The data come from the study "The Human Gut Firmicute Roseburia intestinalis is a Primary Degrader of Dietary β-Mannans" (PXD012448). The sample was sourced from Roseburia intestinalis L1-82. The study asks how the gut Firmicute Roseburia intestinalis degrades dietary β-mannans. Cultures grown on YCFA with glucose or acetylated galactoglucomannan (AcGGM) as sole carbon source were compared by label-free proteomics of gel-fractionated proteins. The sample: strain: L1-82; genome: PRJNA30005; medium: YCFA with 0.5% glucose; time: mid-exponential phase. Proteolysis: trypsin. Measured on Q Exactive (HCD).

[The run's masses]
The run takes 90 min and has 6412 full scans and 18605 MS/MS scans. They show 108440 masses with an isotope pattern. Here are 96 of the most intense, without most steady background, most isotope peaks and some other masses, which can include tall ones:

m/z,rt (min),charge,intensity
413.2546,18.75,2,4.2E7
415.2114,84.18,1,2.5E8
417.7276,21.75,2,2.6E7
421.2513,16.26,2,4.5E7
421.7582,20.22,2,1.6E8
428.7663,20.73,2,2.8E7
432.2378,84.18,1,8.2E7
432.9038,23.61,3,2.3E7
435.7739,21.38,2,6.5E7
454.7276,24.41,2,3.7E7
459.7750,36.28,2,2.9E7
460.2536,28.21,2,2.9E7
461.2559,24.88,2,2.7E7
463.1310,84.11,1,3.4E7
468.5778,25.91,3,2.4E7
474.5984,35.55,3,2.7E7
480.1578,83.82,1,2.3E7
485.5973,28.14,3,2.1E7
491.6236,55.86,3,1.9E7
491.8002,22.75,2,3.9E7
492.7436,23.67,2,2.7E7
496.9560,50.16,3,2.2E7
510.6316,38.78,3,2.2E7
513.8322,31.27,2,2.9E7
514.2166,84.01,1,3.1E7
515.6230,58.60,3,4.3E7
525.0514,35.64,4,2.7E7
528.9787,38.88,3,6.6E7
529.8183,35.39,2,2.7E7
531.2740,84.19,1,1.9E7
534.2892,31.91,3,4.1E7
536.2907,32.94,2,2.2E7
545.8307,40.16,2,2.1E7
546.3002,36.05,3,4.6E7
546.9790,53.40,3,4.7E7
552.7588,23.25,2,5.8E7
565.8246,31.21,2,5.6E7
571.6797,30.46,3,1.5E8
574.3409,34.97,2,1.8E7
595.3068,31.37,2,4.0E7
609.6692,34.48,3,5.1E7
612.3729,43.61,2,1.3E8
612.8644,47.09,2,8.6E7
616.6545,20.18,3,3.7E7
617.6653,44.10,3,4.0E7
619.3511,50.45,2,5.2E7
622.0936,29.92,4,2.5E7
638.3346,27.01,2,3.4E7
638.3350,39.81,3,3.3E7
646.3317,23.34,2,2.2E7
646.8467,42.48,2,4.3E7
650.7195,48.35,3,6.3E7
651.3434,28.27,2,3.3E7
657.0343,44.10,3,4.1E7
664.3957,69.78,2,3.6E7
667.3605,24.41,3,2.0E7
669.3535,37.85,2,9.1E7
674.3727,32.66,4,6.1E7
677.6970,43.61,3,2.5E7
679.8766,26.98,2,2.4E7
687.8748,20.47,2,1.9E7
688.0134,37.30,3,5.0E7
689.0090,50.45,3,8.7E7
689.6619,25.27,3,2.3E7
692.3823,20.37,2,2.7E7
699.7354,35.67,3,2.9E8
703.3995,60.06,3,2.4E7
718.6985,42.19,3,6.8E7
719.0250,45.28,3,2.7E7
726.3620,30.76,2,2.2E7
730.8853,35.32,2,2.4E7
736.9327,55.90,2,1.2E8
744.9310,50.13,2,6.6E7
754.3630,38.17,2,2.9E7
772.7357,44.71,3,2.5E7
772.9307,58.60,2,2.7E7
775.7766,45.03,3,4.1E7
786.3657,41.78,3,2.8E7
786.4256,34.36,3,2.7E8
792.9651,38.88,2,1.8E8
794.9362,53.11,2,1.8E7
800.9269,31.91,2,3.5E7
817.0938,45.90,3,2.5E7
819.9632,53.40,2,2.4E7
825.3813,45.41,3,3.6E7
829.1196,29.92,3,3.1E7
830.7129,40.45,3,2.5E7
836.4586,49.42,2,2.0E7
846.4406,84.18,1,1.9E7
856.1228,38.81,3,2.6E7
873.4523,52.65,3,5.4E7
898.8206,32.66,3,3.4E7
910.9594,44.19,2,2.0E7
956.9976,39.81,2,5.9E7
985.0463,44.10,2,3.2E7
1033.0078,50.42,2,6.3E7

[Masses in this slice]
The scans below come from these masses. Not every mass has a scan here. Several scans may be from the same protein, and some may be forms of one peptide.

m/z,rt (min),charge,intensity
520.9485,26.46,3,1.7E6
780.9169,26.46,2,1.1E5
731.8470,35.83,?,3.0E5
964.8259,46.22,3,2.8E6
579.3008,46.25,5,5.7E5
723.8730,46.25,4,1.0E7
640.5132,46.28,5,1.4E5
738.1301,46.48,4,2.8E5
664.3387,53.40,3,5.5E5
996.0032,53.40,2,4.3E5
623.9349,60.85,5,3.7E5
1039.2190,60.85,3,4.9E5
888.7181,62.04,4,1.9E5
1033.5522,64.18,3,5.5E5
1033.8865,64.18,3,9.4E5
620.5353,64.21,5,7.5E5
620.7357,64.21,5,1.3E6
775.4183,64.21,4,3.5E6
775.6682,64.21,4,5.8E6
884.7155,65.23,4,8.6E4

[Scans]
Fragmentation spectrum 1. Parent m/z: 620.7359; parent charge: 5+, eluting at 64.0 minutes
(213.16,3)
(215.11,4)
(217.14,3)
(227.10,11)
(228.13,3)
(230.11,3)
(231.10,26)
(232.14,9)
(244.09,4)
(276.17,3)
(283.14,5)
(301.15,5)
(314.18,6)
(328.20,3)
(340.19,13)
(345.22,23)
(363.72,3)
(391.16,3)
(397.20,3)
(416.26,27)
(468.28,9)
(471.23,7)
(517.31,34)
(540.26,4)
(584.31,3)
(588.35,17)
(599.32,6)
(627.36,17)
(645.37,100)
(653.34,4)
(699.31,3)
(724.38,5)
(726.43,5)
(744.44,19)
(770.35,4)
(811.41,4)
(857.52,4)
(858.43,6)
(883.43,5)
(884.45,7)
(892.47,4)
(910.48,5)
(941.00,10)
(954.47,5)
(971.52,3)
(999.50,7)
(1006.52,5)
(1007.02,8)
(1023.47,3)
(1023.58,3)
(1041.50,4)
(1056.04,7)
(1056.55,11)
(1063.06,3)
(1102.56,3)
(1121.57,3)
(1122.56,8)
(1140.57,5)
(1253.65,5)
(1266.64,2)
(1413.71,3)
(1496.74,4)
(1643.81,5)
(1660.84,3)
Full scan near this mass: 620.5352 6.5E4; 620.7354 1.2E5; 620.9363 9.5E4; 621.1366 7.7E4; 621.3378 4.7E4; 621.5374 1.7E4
Peak annotations:
y2 +GR: 232.14
y3 +I: 345.22
y4 +A: 416.26
y5 +T: 517.31
y6 +A: 588.35
y7 +G: 645.37
y8 +V: 744.44
y9 +L: 857.52
b2 +TE: 231.10
b6: 699.31
b7 +A: 770.35
b8 +L: 883.43
b9 +A: 954.47
b10 +S: 1041.50
b11 +V: 1140.57
b12 +I: 1253.65
b14 +NE: 1496.74
b15 +F: 1643.81
b18²⁺ +KPE: 999.50
b19²⁺ +I: 1056.04
b20²⁺ +M: 1121.57
y2-NH3: 215.11
y3-NH3: 328.20
y7-H2O: 627.36
y7-H2O²⁺: 314.18
y8-H2O: 726.43
y8-H2O²⁺: 363.72
b11-H2O: 1122.56
internal VI: 213.16
internal EP: 227.10
internal IN: 228.13
internal GAT: 230.11
internal NE: 244.09
internal FK: 276.17
internal GATA: 301.15
internal PEI: 340.19
internal NEF: 391.16
internal KPEI: 468.28
internal PEIM: 471.23
internal PYAHA: 540.26
internal PEIML: 584.31
internal PYAHAL: 653.34
b19²⁺ M+1: 1056.55
Likeliest peptide: TEPYAHALASVINEFKPEIMLVGATAIGR picked at isotope +1 - 99%

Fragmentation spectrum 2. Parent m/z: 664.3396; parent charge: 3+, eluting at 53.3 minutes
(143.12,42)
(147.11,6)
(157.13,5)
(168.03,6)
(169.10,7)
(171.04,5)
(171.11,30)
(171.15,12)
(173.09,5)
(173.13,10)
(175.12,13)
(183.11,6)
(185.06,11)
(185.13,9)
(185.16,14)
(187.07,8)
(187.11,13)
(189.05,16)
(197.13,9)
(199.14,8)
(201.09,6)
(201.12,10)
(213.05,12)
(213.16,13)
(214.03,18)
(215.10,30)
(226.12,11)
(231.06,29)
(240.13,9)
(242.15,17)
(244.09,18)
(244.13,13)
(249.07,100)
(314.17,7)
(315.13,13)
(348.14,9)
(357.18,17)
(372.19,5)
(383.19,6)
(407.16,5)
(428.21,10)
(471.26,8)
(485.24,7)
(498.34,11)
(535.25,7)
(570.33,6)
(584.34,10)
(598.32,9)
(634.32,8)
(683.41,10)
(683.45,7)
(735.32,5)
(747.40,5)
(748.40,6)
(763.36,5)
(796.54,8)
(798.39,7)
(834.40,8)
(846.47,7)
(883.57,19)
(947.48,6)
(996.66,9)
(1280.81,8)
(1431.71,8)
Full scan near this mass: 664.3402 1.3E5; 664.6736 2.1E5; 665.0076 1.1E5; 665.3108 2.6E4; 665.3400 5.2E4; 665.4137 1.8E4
Peak annotations:
y2 +DD: 249.07
y3 +V: 348.14
b2 +GL: 171.11
b3 +A: 242.15
b4 +D: 357.18
b5 +Q: 485.24
b6 +L: 598.32
b8 +AE: 798.39
b14: 1431.71
y2-H2O: 231.06
a2: 143.12
a6: 570.33
internal GAD: 244.09
internal LAE: 314.17
internal ADQ: 315.13
internal GADK: 372.19
internal YGAD: 407.16
internal LADQ: 428.21
Likeliest peptide: GLADQLAEYGADKVIVVDD - 99%

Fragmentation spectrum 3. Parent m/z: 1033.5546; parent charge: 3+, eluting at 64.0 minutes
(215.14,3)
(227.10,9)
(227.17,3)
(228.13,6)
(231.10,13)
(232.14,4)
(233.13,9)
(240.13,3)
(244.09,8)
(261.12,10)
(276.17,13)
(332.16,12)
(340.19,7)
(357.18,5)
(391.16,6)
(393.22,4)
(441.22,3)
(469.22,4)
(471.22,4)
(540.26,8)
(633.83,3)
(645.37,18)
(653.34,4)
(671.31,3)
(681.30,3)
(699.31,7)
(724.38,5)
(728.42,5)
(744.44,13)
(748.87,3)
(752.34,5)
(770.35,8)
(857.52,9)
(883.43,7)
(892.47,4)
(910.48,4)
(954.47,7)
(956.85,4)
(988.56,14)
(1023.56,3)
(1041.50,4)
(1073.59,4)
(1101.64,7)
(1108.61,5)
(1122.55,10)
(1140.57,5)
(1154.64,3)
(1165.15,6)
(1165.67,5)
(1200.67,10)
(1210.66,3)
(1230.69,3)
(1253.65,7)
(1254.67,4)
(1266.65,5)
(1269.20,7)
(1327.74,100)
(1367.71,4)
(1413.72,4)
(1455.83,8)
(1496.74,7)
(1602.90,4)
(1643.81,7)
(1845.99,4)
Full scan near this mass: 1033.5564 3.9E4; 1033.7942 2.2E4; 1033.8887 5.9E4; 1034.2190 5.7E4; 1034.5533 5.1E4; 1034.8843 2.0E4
Peak annotations:
y2 +GR: 232.14
y7: 645.37
y8 +V: 744.44
y9 +L: 857.52
y10 +M: 988.56
y11 +I: 1101.64
y12 +E: 1230.69
y13 +P: 1327.74
y14 +K: 1455.83
y14²⁺: 728.42
y15 +F: 1602.90
y17 +NE: 1845.99
y21²⁺: 1108.61
y22²⁺ +L: 1165.15
y23²⁺ +A: 1200.67
y24²⁺ +H: 1269.20
y27³⁺ +PYA: 956.85
b2 +TE: 231.10
b6: 699.31
b7 +A: 770.35
b8 +L: 883.43
b9 +A: 954.47
b10 +S: 1041.50
b11 +V: 1140.57
b12 +I: 1253.65
b14 +NE: 1496.74
b14²⁺: 748.87
b15 +F: 1643.81
b6-H2O: 681.30
b7-H2O: 752.34
b11-H2O: 1122.55
a6: 671.31
internal EP: 227.10
internal IN: 228.13
internal PY-CO: 233.13
internal NE: 244.09
internal PY: 261.12
internal FK: 276.17
internal PYA: 332.16
internal PEI: 340.19
internal INE: 357.18
internal NEF: 391.16
internal AHAL: 393.22
internal PYAH: 469.22
internal PEIM: 471.22
internal PYAHA: 540.26
internal PYAHAL: 653.34
Likeliest peptide: TEPYAHALASVINEFKPEIMLVGATAIGR - 99%

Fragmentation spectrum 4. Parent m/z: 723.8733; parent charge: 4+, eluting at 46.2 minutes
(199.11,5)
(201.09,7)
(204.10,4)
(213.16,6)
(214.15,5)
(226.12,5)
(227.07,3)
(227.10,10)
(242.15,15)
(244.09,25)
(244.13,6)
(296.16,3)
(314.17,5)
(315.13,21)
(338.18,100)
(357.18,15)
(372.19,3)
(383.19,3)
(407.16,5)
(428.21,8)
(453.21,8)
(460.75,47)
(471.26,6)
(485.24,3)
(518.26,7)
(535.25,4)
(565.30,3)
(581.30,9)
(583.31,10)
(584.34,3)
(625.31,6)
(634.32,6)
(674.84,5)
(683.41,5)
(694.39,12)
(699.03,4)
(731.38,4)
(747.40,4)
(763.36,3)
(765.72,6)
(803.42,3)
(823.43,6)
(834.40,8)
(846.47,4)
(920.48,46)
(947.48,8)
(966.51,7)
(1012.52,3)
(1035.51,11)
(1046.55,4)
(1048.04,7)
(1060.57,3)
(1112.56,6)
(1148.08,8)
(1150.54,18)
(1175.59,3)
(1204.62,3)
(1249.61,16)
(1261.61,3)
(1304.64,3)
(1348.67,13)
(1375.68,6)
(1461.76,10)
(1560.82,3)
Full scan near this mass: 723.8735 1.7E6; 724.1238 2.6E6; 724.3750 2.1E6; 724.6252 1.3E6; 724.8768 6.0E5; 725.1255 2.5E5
Compared with scan 2, this peptide measures about 901.47 Da heavier. Recurring here: that scan's b3, b4 and b5. Shifted by that mass: that scan's y2 to 1150.54 (y9 here), y3 to 1249.61 (y10 here).
Peak annotations:
y2 +YR: 338.18
y3 +D: 453.21
y4 +K: 581.30
y5 +L: 694.39
y6 +E: 823.43
y7 +P: 920.48
y7²⁺: 460.75
y8 +D: 1035.51
y8²⁺: 518.26
y9 +D: 1150.54
y10 +V: 1249.61
y10²⁺: 625.31
y11 +V: 1348.67
y11²⁺: 674.84
y12 +I: 1461.76
y12²⁺: 731.38
y13 +V: 1560.82
y17²⁺: 966.51
y18²⁺ +Y: 1048.04
y18³⁺: 699.03
y19²⁺ +E: 1112.56
y20²⁺ +A: 1148.08
y20³⁺: 765.72
y21²⁺ +L: 1204.62
y21³⁺: 803.42
b3 +GLA: 242.15
b4 +D: 357.18
b5 +Q: 485.24
a3: 214.15
internal PE-CO: 199.11
internal AE: 201.09
internal VI: 213.16
internal PE: 227.10
internal DQ: 244.09
internal DK: 244.13
internal LAE-H2O: 296.16
internal LAE: 314.17
internal ADQ: 315.13
internal GADK: 372.19
internal YGAD: 407.16
internal LADQ: 428.21
internal PELKD: 583.31
Likeliest peptide: GLADQLAEYGADKVIVVDDPELKDYR - 99%

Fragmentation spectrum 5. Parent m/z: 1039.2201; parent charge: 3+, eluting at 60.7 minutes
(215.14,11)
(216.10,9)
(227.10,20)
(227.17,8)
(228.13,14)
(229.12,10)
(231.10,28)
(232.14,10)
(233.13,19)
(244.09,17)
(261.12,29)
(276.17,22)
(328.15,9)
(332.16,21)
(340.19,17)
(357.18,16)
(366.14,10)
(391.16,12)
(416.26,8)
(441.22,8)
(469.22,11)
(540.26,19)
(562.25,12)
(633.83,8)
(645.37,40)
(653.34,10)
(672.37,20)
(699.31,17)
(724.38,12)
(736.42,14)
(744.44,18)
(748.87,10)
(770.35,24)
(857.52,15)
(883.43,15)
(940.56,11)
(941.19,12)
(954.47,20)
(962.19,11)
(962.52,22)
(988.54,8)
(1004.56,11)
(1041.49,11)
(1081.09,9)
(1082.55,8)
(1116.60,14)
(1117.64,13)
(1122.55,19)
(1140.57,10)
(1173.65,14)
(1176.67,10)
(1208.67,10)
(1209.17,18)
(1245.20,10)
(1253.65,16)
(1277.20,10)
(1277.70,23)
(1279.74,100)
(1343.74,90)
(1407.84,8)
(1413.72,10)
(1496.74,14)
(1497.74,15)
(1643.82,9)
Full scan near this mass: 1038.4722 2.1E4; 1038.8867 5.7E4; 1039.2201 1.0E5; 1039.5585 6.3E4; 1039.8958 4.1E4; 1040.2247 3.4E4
Peak annotations:
y2 +GR: 232.14
y4 +AI: 416.26
y7 +GAT: 645.37
y8 +V: 744.44
y9 +L: 857.52
y10 +M[+15.9949]: 1004.56
y11 +I: 1117.64
y13 +PE: 1343.74
y13²⁺: 672.37
y14²⁺ +K: 736.42
y20²⁺: 1081.09
y21²⁺ +A: 1116.60
y23²⁺ +AL: 1208.67
y24²⁺ +H: 1277.20
y27³⁺ +PYA: 962.19
b2 +TE: 231.10
b3 +P: 328.15
b5 +YA: 562.25
b6 +H: 699.31
b7 +A: 770.35
b8 +L: 883.43
b9 +A: 954.47
b10 +S: 1041.49
b11 +V: 1140.57
b12 +I: 1253.65
b14 +NE: 1496.74
b14²⁺: 748.87
b15 +F: 1643.82
y10-CH4SO: 940.56
y13-CH4SO: 1279.74
y14-CH4SO: 1407.84
y23-CH4SO²⁺: 1176.67
y24-CH4SO²⁺: 1245.20
b11-H2O: 1122.55
internal NE-CO: 216.10
internal EP: 227.10
internal IN: 228.13
internal PY-CO: 233.13
internal NE: 244.09
internal PY: 261.12
internal FK: 276.17
internal PYA: 332.16
internal PEI: 340.19
internal INE: 357.18
internal NEF: 391.16
internal PYAH: 469.22
internal PYAHA: 540.26
internal PYAHAL: 653.34
y27³⁺ M+1: 962.52
y23²⁺ M+1: 1209.17
y24²⁺ M+1: 1277.70
b14 M+1: 1497.74
Likeliest peptide: TEPYAHALASVINEFKPEIM[+15.9949]LVGATAIGR picked at isotope +1 - 99%

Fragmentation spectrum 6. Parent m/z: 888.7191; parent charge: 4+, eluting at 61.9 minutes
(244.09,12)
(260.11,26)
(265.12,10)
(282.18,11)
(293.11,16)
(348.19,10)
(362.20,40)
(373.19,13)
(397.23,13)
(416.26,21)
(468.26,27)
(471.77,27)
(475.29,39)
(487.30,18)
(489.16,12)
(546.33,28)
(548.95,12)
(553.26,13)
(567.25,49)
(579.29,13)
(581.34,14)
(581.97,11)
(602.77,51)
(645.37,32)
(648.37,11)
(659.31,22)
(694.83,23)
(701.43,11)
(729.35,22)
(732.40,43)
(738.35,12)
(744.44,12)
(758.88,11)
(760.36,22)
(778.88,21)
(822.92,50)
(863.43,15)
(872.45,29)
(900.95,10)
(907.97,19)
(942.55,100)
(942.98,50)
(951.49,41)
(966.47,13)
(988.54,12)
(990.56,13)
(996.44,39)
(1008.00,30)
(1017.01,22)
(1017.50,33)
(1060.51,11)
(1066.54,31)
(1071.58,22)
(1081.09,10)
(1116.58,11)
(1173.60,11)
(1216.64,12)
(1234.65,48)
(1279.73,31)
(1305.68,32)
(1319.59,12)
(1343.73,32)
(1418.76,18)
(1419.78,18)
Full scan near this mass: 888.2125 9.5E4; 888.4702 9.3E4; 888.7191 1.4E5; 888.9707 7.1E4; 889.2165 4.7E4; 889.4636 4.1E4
Peak annotations:
y4: 416.26
y7 +GAT: 645.37
y8 +V: 744.44
y13: 1343.73
y20²⁺: 1081.09
b8: 996.44
b9²⁺ +H: 567.25
b10²⁺ +A: 602.77
b11²⁺ +L: 659.31
b12²⁺ +A: 694.83
b13²⁺ +S: 738.35
y13-CH4SO: 1279.73
b13-H2O²⁺: 729.35
b14-H2O²⁺: 778.88
Likeliest peptide: DYRTEPYAHALASVINEFKPEIM[+15.9949]LVGATAIGR picked at isotope +3 - 80%; else DYRTEPYAHALASVIN[+0.9840]EFKPEIM[+15.9949]LVGATAIGR picked at isotope +2 - 10%
Either deamidation, or the instrument picked a heavier isotope.

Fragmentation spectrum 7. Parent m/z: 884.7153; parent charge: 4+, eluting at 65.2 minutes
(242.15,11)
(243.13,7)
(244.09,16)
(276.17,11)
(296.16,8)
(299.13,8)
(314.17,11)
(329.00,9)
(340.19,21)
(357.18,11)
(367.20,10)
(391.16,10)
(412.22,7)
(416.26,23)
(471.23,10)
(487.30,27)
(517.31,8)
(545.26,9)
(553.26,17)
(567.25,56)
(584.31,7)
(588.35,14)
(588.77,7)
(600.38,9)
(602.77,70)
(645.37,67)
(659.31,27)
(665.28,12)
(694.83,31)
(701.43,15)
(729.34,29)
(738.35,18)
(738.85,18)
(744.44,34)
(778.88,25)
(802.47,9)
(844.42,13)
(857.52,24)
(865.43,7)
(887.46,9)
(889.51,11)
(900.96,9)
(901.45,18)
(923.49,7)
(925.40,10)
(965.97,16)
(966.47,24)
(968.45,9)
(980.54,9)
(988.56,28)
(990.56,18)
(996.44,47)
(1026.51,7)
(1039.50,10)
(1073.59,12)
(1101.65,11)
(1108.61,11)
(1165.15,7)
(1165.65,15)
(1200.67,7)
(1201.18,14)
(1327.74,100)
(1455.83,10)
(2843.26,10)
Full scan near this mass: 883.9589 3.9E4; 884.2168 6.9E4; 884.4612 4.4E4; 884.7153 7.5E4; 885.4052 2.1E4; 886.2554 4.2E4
Peak annotations:
y4: 416.26
y5 +T: 517.31
y6 +A: 588.35
y7 +G: 645.37
y8 +V: 744.44
y9 +L: 857.52
y10 +M: 988.56
y11 +I: 1101.65
y13 +PE: 1327.74
y14 +K: 1455.83
y17²⁺ +NEF: 923.49
y21²⁺: 1108.61
y22²⁺ +L: 1165.15
y23²⁺ +A: 1200.67
b5: 665.28
b7 +PY: 925.40
b8 +A: 996.44
b9²⁺ +H: 567.25
b10²⁺ +A: 602.77
b11²⁺ +L: 659.31
b12²⁺ +A: 694.83
b13²⁺ +S: 738.35
b15²⁺ +VI: 844.42
b16²⁺ +N: 901.45
b17²⁺ +E: 965.97
b18²⁺ +F: 1039.50
b13-H2O²⁺: 729.34
b14-H2O²⁺: 778.88
a8: 968.45
internal AIG: 242.15
internal EI: 243.13
internal NE: 244.09
internal FK: 276.17
internal PEI: 340.19
internal INE: 357.18
internal NEF: 391.16
internal PEIM: 471.23
internal PEIML: 584.31
b13²⁺ M+1: 738.85
b17²⁺ M+1: 966.47
y22²⁺ M+1: 1165.65
y23²⁺ M+1: 1201.18
Likeliest peptide: DYRTEPYAHALASVINEFKPEIMLVGATAIGR picked at isotope +3 - 99%

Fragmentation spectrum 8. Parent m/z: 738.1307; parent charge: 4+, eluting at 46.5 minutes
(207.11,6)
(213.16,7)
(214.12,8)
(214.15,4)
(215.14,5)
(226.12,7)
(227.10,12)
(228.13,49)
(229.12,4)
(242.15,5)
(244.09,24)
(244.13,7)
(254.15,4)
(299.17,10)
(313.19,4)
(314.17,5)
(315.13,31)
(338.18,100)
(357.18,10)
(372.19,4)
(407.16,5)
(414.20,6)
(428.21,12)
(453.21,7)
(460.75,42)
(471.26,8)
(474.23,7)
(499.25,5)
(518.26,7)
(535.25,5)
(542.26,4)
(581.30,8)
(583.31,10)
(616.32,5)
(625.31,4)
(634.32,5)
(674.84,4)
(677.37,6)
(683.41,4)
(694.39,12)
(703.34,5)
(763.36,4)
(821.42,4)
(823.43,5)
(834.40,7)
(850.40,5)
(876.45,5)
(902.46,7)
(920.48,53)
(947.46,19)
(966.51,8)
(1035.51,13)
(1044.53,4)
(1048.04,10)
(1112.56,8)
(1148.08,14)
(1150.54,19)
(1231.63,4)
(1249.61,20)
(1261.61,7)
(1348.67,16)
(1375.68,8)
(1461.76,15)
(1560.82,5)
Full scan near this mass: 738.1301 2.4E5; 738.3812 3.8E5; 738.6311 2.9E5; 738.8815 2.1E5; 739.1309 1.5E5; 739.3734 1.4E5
Against scan 4, the neutral mass is about 57.03 Da heavier. Recurring here: that scan's y11, y11²⁺, y12, y13, y17²⁺, y18²⁺, y19²⁺ and y20²⁺. Moved by the same mass: scan 4's b3 to 299.17, b4 to 414.20, b5 to 542.26.
Peak annotations:
y2 +YR: 338.18
y3 +D: 453.21
y4 +K: 581.30
y5 +L: 694.39
y6 +E: 823.43
y7 +P: 920.48
y7²⁺: 460.75
y8 +D: 1035.51
y8²⁺: 518.26
y9 +D: 1150.54
y10 +V: 1249.61
y10²⁺: 625.31
y11 +V: 1348.67
y11²⁺: 674.84
y12 +I: 1461.76
y13 +V: 1560.82
y17²⁺: 966.51
y18²⁺ +Y: 1048.04
y19²⁺ +E: 1112.56
y20²⁺ +A: 1148.08
b2 +[+57.0215]-GL: 228.13
b3 +A: 299.17
b4 +D: 414.20
b5 +Q: 542.26
internal VI: 213.16
internal QL-CO: 214.15
internal PE: 227.10
internal QL: 242.15
internal DQ: 244.09
internal DK: 244.13
internal QLA: 313.19
internal LAE: 314.17
internal ADQ: 315.13
internal DQL: 357.18
internal GADK: 372.19
internal YGAD: 407.16
internal LADQ: 428.21
internal PELKD: 583.31
Likeliest peptide: [+57.0215]-GLADQLAEYGADKVIVVDDPELKDYR - 70%

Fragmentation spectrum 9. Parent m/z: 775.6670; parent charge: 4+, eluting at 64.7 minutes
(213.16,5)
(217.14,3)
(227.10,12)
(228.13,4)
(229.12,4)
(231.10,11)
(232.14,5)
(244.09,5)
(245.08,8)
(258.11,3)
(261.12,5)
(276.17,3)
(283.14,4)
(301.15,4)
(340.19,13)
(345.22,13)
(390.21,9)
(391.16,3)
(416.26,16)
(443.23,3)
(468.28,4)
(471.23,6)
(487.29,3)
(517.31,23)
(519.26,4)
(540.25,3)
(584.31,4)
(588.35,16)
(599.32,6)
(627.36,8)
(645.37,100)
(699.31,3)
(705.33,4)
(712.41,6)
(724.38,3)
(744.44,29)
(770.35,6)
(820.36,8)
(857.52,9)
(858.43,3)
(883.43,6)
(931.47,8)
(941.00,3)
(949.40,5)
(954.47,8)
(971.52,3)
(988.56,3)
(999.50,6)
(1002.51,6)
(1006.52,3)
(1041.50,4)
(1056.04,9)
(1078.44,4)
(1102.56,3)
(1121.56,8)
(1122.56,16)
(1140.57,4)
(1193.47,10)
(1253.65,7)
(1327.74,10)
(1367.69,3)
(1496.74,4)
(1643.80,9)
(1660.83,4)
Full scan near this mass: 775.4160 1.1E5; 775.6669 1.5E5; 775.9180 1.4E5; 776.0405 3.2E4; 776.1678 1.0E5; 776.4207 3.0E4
Peak annotations:
y2 +GR: 232.14
y3 +I: 345.22
y4 +A: 416.26
y5 +T: 517.31
y6 +A: 588.35
y7 +G: 645.37
y8 +V: 744.44
y9 +L: 857.52
y10 +M: 988.56
y13 +PEI: 1327.74
b2 +TE: 231.10
b6: 699.31
b7 +A: 770.35
b8 +L: 883.43
b9 +A: 954.47
b10 +S: 1041.50
b11 +V: 1140.57
b12 +I: 1253.65
b13 +N: 1367.69
b14 +E: 1496.74
b15 +F: 1643.80
b18²⁺ +KPE: 999.50
b19²⁺ +I: 1056.04
b20²⁺ +M: 1121.56
y7-H2O: 627.36
b11-H2O: 1122.56
internal VI: 213.16
internal EP: 227.10
internal IN: 228.13
internal NE: 244.09
internal PY: 261.12
internal FK: 276.17
internal GATA: 301.15
internal PEI: 340.19
internal NEF: 391.16
internal KPEI: 468.28
internal PEIM: 471.23
internal NEFK: 519.26
internal PYAHA: 540.25
internal PEIML: 584.31
Likeliest peptide: TEPYAHALASVINEFKPEIMLVGATAIGR picked at isotope +1 - 99%

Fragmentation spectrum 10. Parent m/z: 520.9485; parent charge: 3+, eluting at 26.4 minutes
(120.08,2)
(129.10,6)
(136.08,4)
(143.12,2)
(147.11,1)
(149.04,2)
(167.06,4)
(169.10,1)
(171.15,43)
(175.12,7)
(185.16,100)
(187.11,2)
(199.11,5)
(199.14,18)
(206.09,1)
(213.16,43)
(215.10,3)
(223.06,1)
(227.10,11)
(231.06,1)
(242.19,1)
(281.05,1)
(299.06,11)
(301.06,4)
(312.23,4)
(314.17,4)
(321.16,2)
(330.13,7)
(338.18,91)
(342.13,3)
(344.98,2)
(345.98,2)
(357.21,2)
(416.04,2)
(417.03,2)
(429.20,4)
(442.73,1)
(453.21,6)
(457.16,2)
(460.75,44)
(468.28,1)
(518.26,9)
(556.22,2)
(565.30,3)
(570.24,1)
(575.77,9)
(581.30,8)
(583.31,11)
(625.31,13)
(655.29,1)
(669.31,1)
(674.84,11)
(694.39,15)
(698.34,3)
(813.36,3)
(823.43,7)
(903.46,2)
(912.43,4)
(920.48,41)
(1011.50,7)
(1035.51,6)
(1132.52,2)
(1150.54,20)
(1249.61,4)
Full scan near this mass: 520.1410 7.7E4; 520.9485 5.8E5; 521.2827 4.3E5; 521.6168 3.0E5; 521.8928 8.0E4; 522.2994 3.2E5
Relative to scan 4, the neutral mass is about 1331.64 Da lighter. The peaks in common include that scan's y7, y7²⁺, y8, y8²⁺, y9, y10, y10²⁺ and y11²⁺.
Peak annotations:
y1 +R: 175.12
y2 +Y: 338.18
y3 +D: 453.21
y4 +K: 581.30
y5 +L: 694.39
y6 +E: 823.43
y7 +P: 920.48
y7²⁺: 460.75
y8 +D: 1035.51
y8²⁺: 518.26
y9 +D: 1150.54
y9²⁺: 575.77
y10 +V: 1249.61
y10²⁺: 625.31
y11²⁺ +V: 674.84
b2 +VI: 213.16
b3 +V: 312.23
y2-NH3: 321.16
y7-NH3: 903.46
y9-H2O: 1132.52
a2: 185.16
internal VV-CO: 171.15
internal VD-CO: 187.11
internal PE-CO: 199.11
internal VV: 199.14
internal VD: 215.10
internal PE: 227.10
internal DD: 231.06
internal LK: 242.19
internal VVD: 314.17
internal VDD: 330.13
internal DPE: 342.13
internal LKD: 357.21
internal VVDD: 429.20
internal DDPE: 457.16
internal PELK: 468.28
internal PELKD: 583.31
imm. Y: 136.08
Likeliest peptide: VIVVDDPELKDYR - 99%

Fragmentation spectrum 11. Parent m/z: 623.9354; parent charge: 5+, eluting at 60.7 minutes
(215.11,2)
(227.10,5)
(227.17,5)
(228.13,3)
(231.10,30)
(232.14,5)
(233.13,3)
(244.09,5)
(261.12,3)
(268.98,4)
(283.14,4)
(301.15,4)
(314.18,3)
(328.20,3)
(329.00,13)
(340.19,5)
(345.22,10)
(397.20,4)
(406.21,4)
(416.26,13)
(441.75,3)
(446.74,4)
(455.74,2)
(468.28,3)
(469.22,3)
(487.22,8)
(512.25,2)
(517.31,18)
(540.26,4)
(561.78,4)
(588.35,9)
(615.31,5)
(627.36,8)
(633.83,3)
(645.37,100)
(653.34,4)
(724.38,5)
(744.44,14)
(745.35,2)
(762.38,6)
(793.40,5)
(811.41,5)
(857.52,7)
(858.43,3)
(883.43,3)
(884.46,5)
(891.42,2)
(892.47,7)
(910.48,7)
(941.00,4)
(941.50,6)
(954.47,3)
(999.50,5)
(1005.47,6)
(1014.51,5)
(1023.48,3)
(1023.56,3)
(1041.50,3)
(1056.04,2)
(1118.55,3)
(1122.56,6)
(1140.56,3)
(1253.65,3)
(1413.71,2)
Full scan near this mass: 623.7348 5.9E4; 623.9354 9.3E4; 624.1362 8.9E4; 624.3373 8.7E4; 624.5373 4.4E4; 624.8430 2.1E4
Peak annotations:
y2 +GR: 232.14
y3 +I: 345.22
y4 +A: 416.26
y5 +T: 517.31
y6 +A: 588.35
y7 +G: 645.37
y8 +V: 744.44
y9 +L: 857.52
b2 +TE: 231.10
b8: 883.43
b9 +A: 954.47
b10 +S: 1041.50
b11 +V: 1140.56
b12 +I: 1253.65
b18²⁺: 999.50
b19²⁺ +I: 1056.04
y2-NH3: 215.11
y3-NH3: 328.20
y7-H2O: 627.36
y7-H2O²⁺: 314.18
b10-H2O: 1023.48
b10-H2O²⁺: 512.25
b11-H2O: 1122.56
b11-H2O²⁺: 561.78
internal EP: 227.10
internal IN: 228.13
internal NE: 244.09
internal PY: 261.12
internal GATA: 301.15
internal PEI: 340.19
internal KPEI: 468.28
internal PYAH: 469.22
internal PEIM[+15.9949]: 487.22
internal PYAHA: 540.26
internal PYAHAL: 653.34
Likeliest peptide: TEPYAHALASVINEFKPEIM[+15.9949]LVGATAIGR picked at isotope +1 - 98%

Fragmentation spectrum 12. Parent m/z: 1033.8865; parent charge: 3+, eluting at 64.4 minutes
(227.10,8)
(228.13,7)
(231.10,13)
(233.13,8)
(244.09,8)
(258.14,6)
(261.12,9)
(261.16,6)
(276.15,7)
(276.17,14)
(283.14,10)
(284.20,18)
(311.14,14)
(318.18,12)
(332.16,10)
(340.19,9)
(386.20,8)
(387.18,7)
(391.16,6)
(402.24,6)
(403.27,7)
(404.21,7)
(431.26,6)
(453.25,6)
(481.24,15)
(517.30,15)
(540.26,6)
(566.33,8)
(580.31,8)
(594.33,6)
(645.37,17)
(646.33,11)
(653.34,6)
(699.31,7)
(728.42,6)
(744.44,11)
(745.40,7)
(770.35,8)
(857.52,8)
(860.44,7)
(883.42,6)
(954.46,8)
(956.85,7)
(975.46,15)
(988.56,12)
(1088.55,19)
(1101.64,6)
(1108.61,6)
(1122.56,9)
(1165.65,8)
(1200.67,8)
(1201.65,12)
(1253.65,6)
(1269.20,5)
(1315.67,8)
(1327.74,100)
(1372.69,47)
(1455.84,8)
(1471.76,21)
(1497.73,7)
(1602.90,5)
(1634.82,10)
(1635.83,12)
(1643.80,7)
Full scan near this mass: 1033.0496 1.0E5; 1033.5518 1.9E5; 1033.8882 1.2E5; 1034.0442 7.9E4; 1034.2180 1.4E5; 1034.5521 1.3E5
Peak annotations:
y7: 645.37
y8 +V: 744.44
y9 +L: 857.52
y10 +M: 988.56
y11 +I: 1101.64
y13 +PE: 1327.74
y14 +K: 1455.84
y14²⁺: 728.42
y15 +F: 1602.90
y21²⁺: 1108.61
y23²⁺ +AL: 1200.67
y24²⁺ +H: 1269.20
y27³⁺ +PYA: 956.85
b2 +TE: 231.10
b6: 699.31
b7 +A: 770.35
b8 +L: 883.42
b9 +A: 954.46
b12 +SVI: 1253.65
b15 +NEF: 1643.80
b11-H2O: 1122.56
internal VGA: 228.13
internal ASV: 258.14
internal PYA: 332.16
internal PEI: 340.19
internal NEF: 391.16
internal PYAHA: 540.26
internal PYAHAL: 653.34
Likeliest peptide: TEPYAHALASVINEFKPEIMLVGATAIGR picked at isotope +1 - 99%

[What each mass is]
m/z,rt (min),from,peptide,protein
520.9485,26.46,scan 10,VIVVDDPELKDYR,etfA
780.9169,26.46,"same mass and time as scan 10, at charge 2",VIVVDDPELKDYR,etfA
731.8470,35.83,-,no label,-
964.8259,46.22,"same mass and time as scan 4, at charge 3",GLADQLAEYGADKVIVVDDPELKDYR,etfA
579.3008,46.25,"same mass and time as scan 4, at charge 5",GLADQLAEYGADKVIVVDDPELKDYR,etfA
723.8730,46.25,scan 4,GLADQLAEYGADKVIVVDDPELKDYR,etfA
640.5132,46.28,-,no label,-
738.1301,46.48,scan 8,[+57.0215]-GLADQLAEYGADKVIVVDDPELKDYR (uncertain),"etfA, if the peptide is right"
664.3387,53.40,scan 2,GLADQLAEYGADKVIVVDD,etfA
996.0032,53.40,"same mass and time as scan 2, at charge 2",GLADQLAEYGADKVIVVDD,etfA
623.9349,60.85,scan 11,TEPYAHALASVINEFKPEIM[+15.9949]LVGATAIGR picked at isotope +1,etfA
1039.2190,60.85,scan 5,TEPYAHALASVINEFKPEIM[+15.9949]LVGATAIGR picked at isotope +1,etfA
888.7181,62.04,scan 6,DYRTEPYAHALASVINEFKPEIM[+15.9949]LVGATAIGR picked at isotope +3 (uncertain),etfA
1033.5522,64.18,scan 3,TEPYAHALASVINEFKPEIMLVGATAIGR,etfA
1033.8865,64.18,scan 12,TEPYAHALASVINEFKPEIMLVGATAIGR picked at isotope +1,etfA
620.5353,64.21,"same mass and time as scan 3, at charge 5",TEPYAHALASVINEFKPEIMLVGATAIGR,etfA
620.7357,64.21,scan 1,TEPYAHALASVINEFKPEIMLVGATAIGR picked at isotope +1,etfA
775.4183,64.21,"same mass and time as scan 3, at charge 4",TEPYAHALASVINEFKPEIMLVGATAIGR,etfA
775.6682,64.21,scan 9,TEPYAHALASVINEFKPEIMLVGATAIGR picked at isotope +1,etfA
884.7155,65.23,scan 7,DYRTEPYAHALASVINEFKPEIMLVGATAIGR picked at isotope +3,etfA

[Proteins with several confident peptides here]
- Scans 1, 2, 3, 4, 5, 6, 7, 9, 10, 11 and 12: 5 peptides of Caffeyl-CoA reductase-Etf complex subunit CarE (etfA, C7G573). These scans cover residues 53-107 of its 348 residues. Scan 8 may belong here too.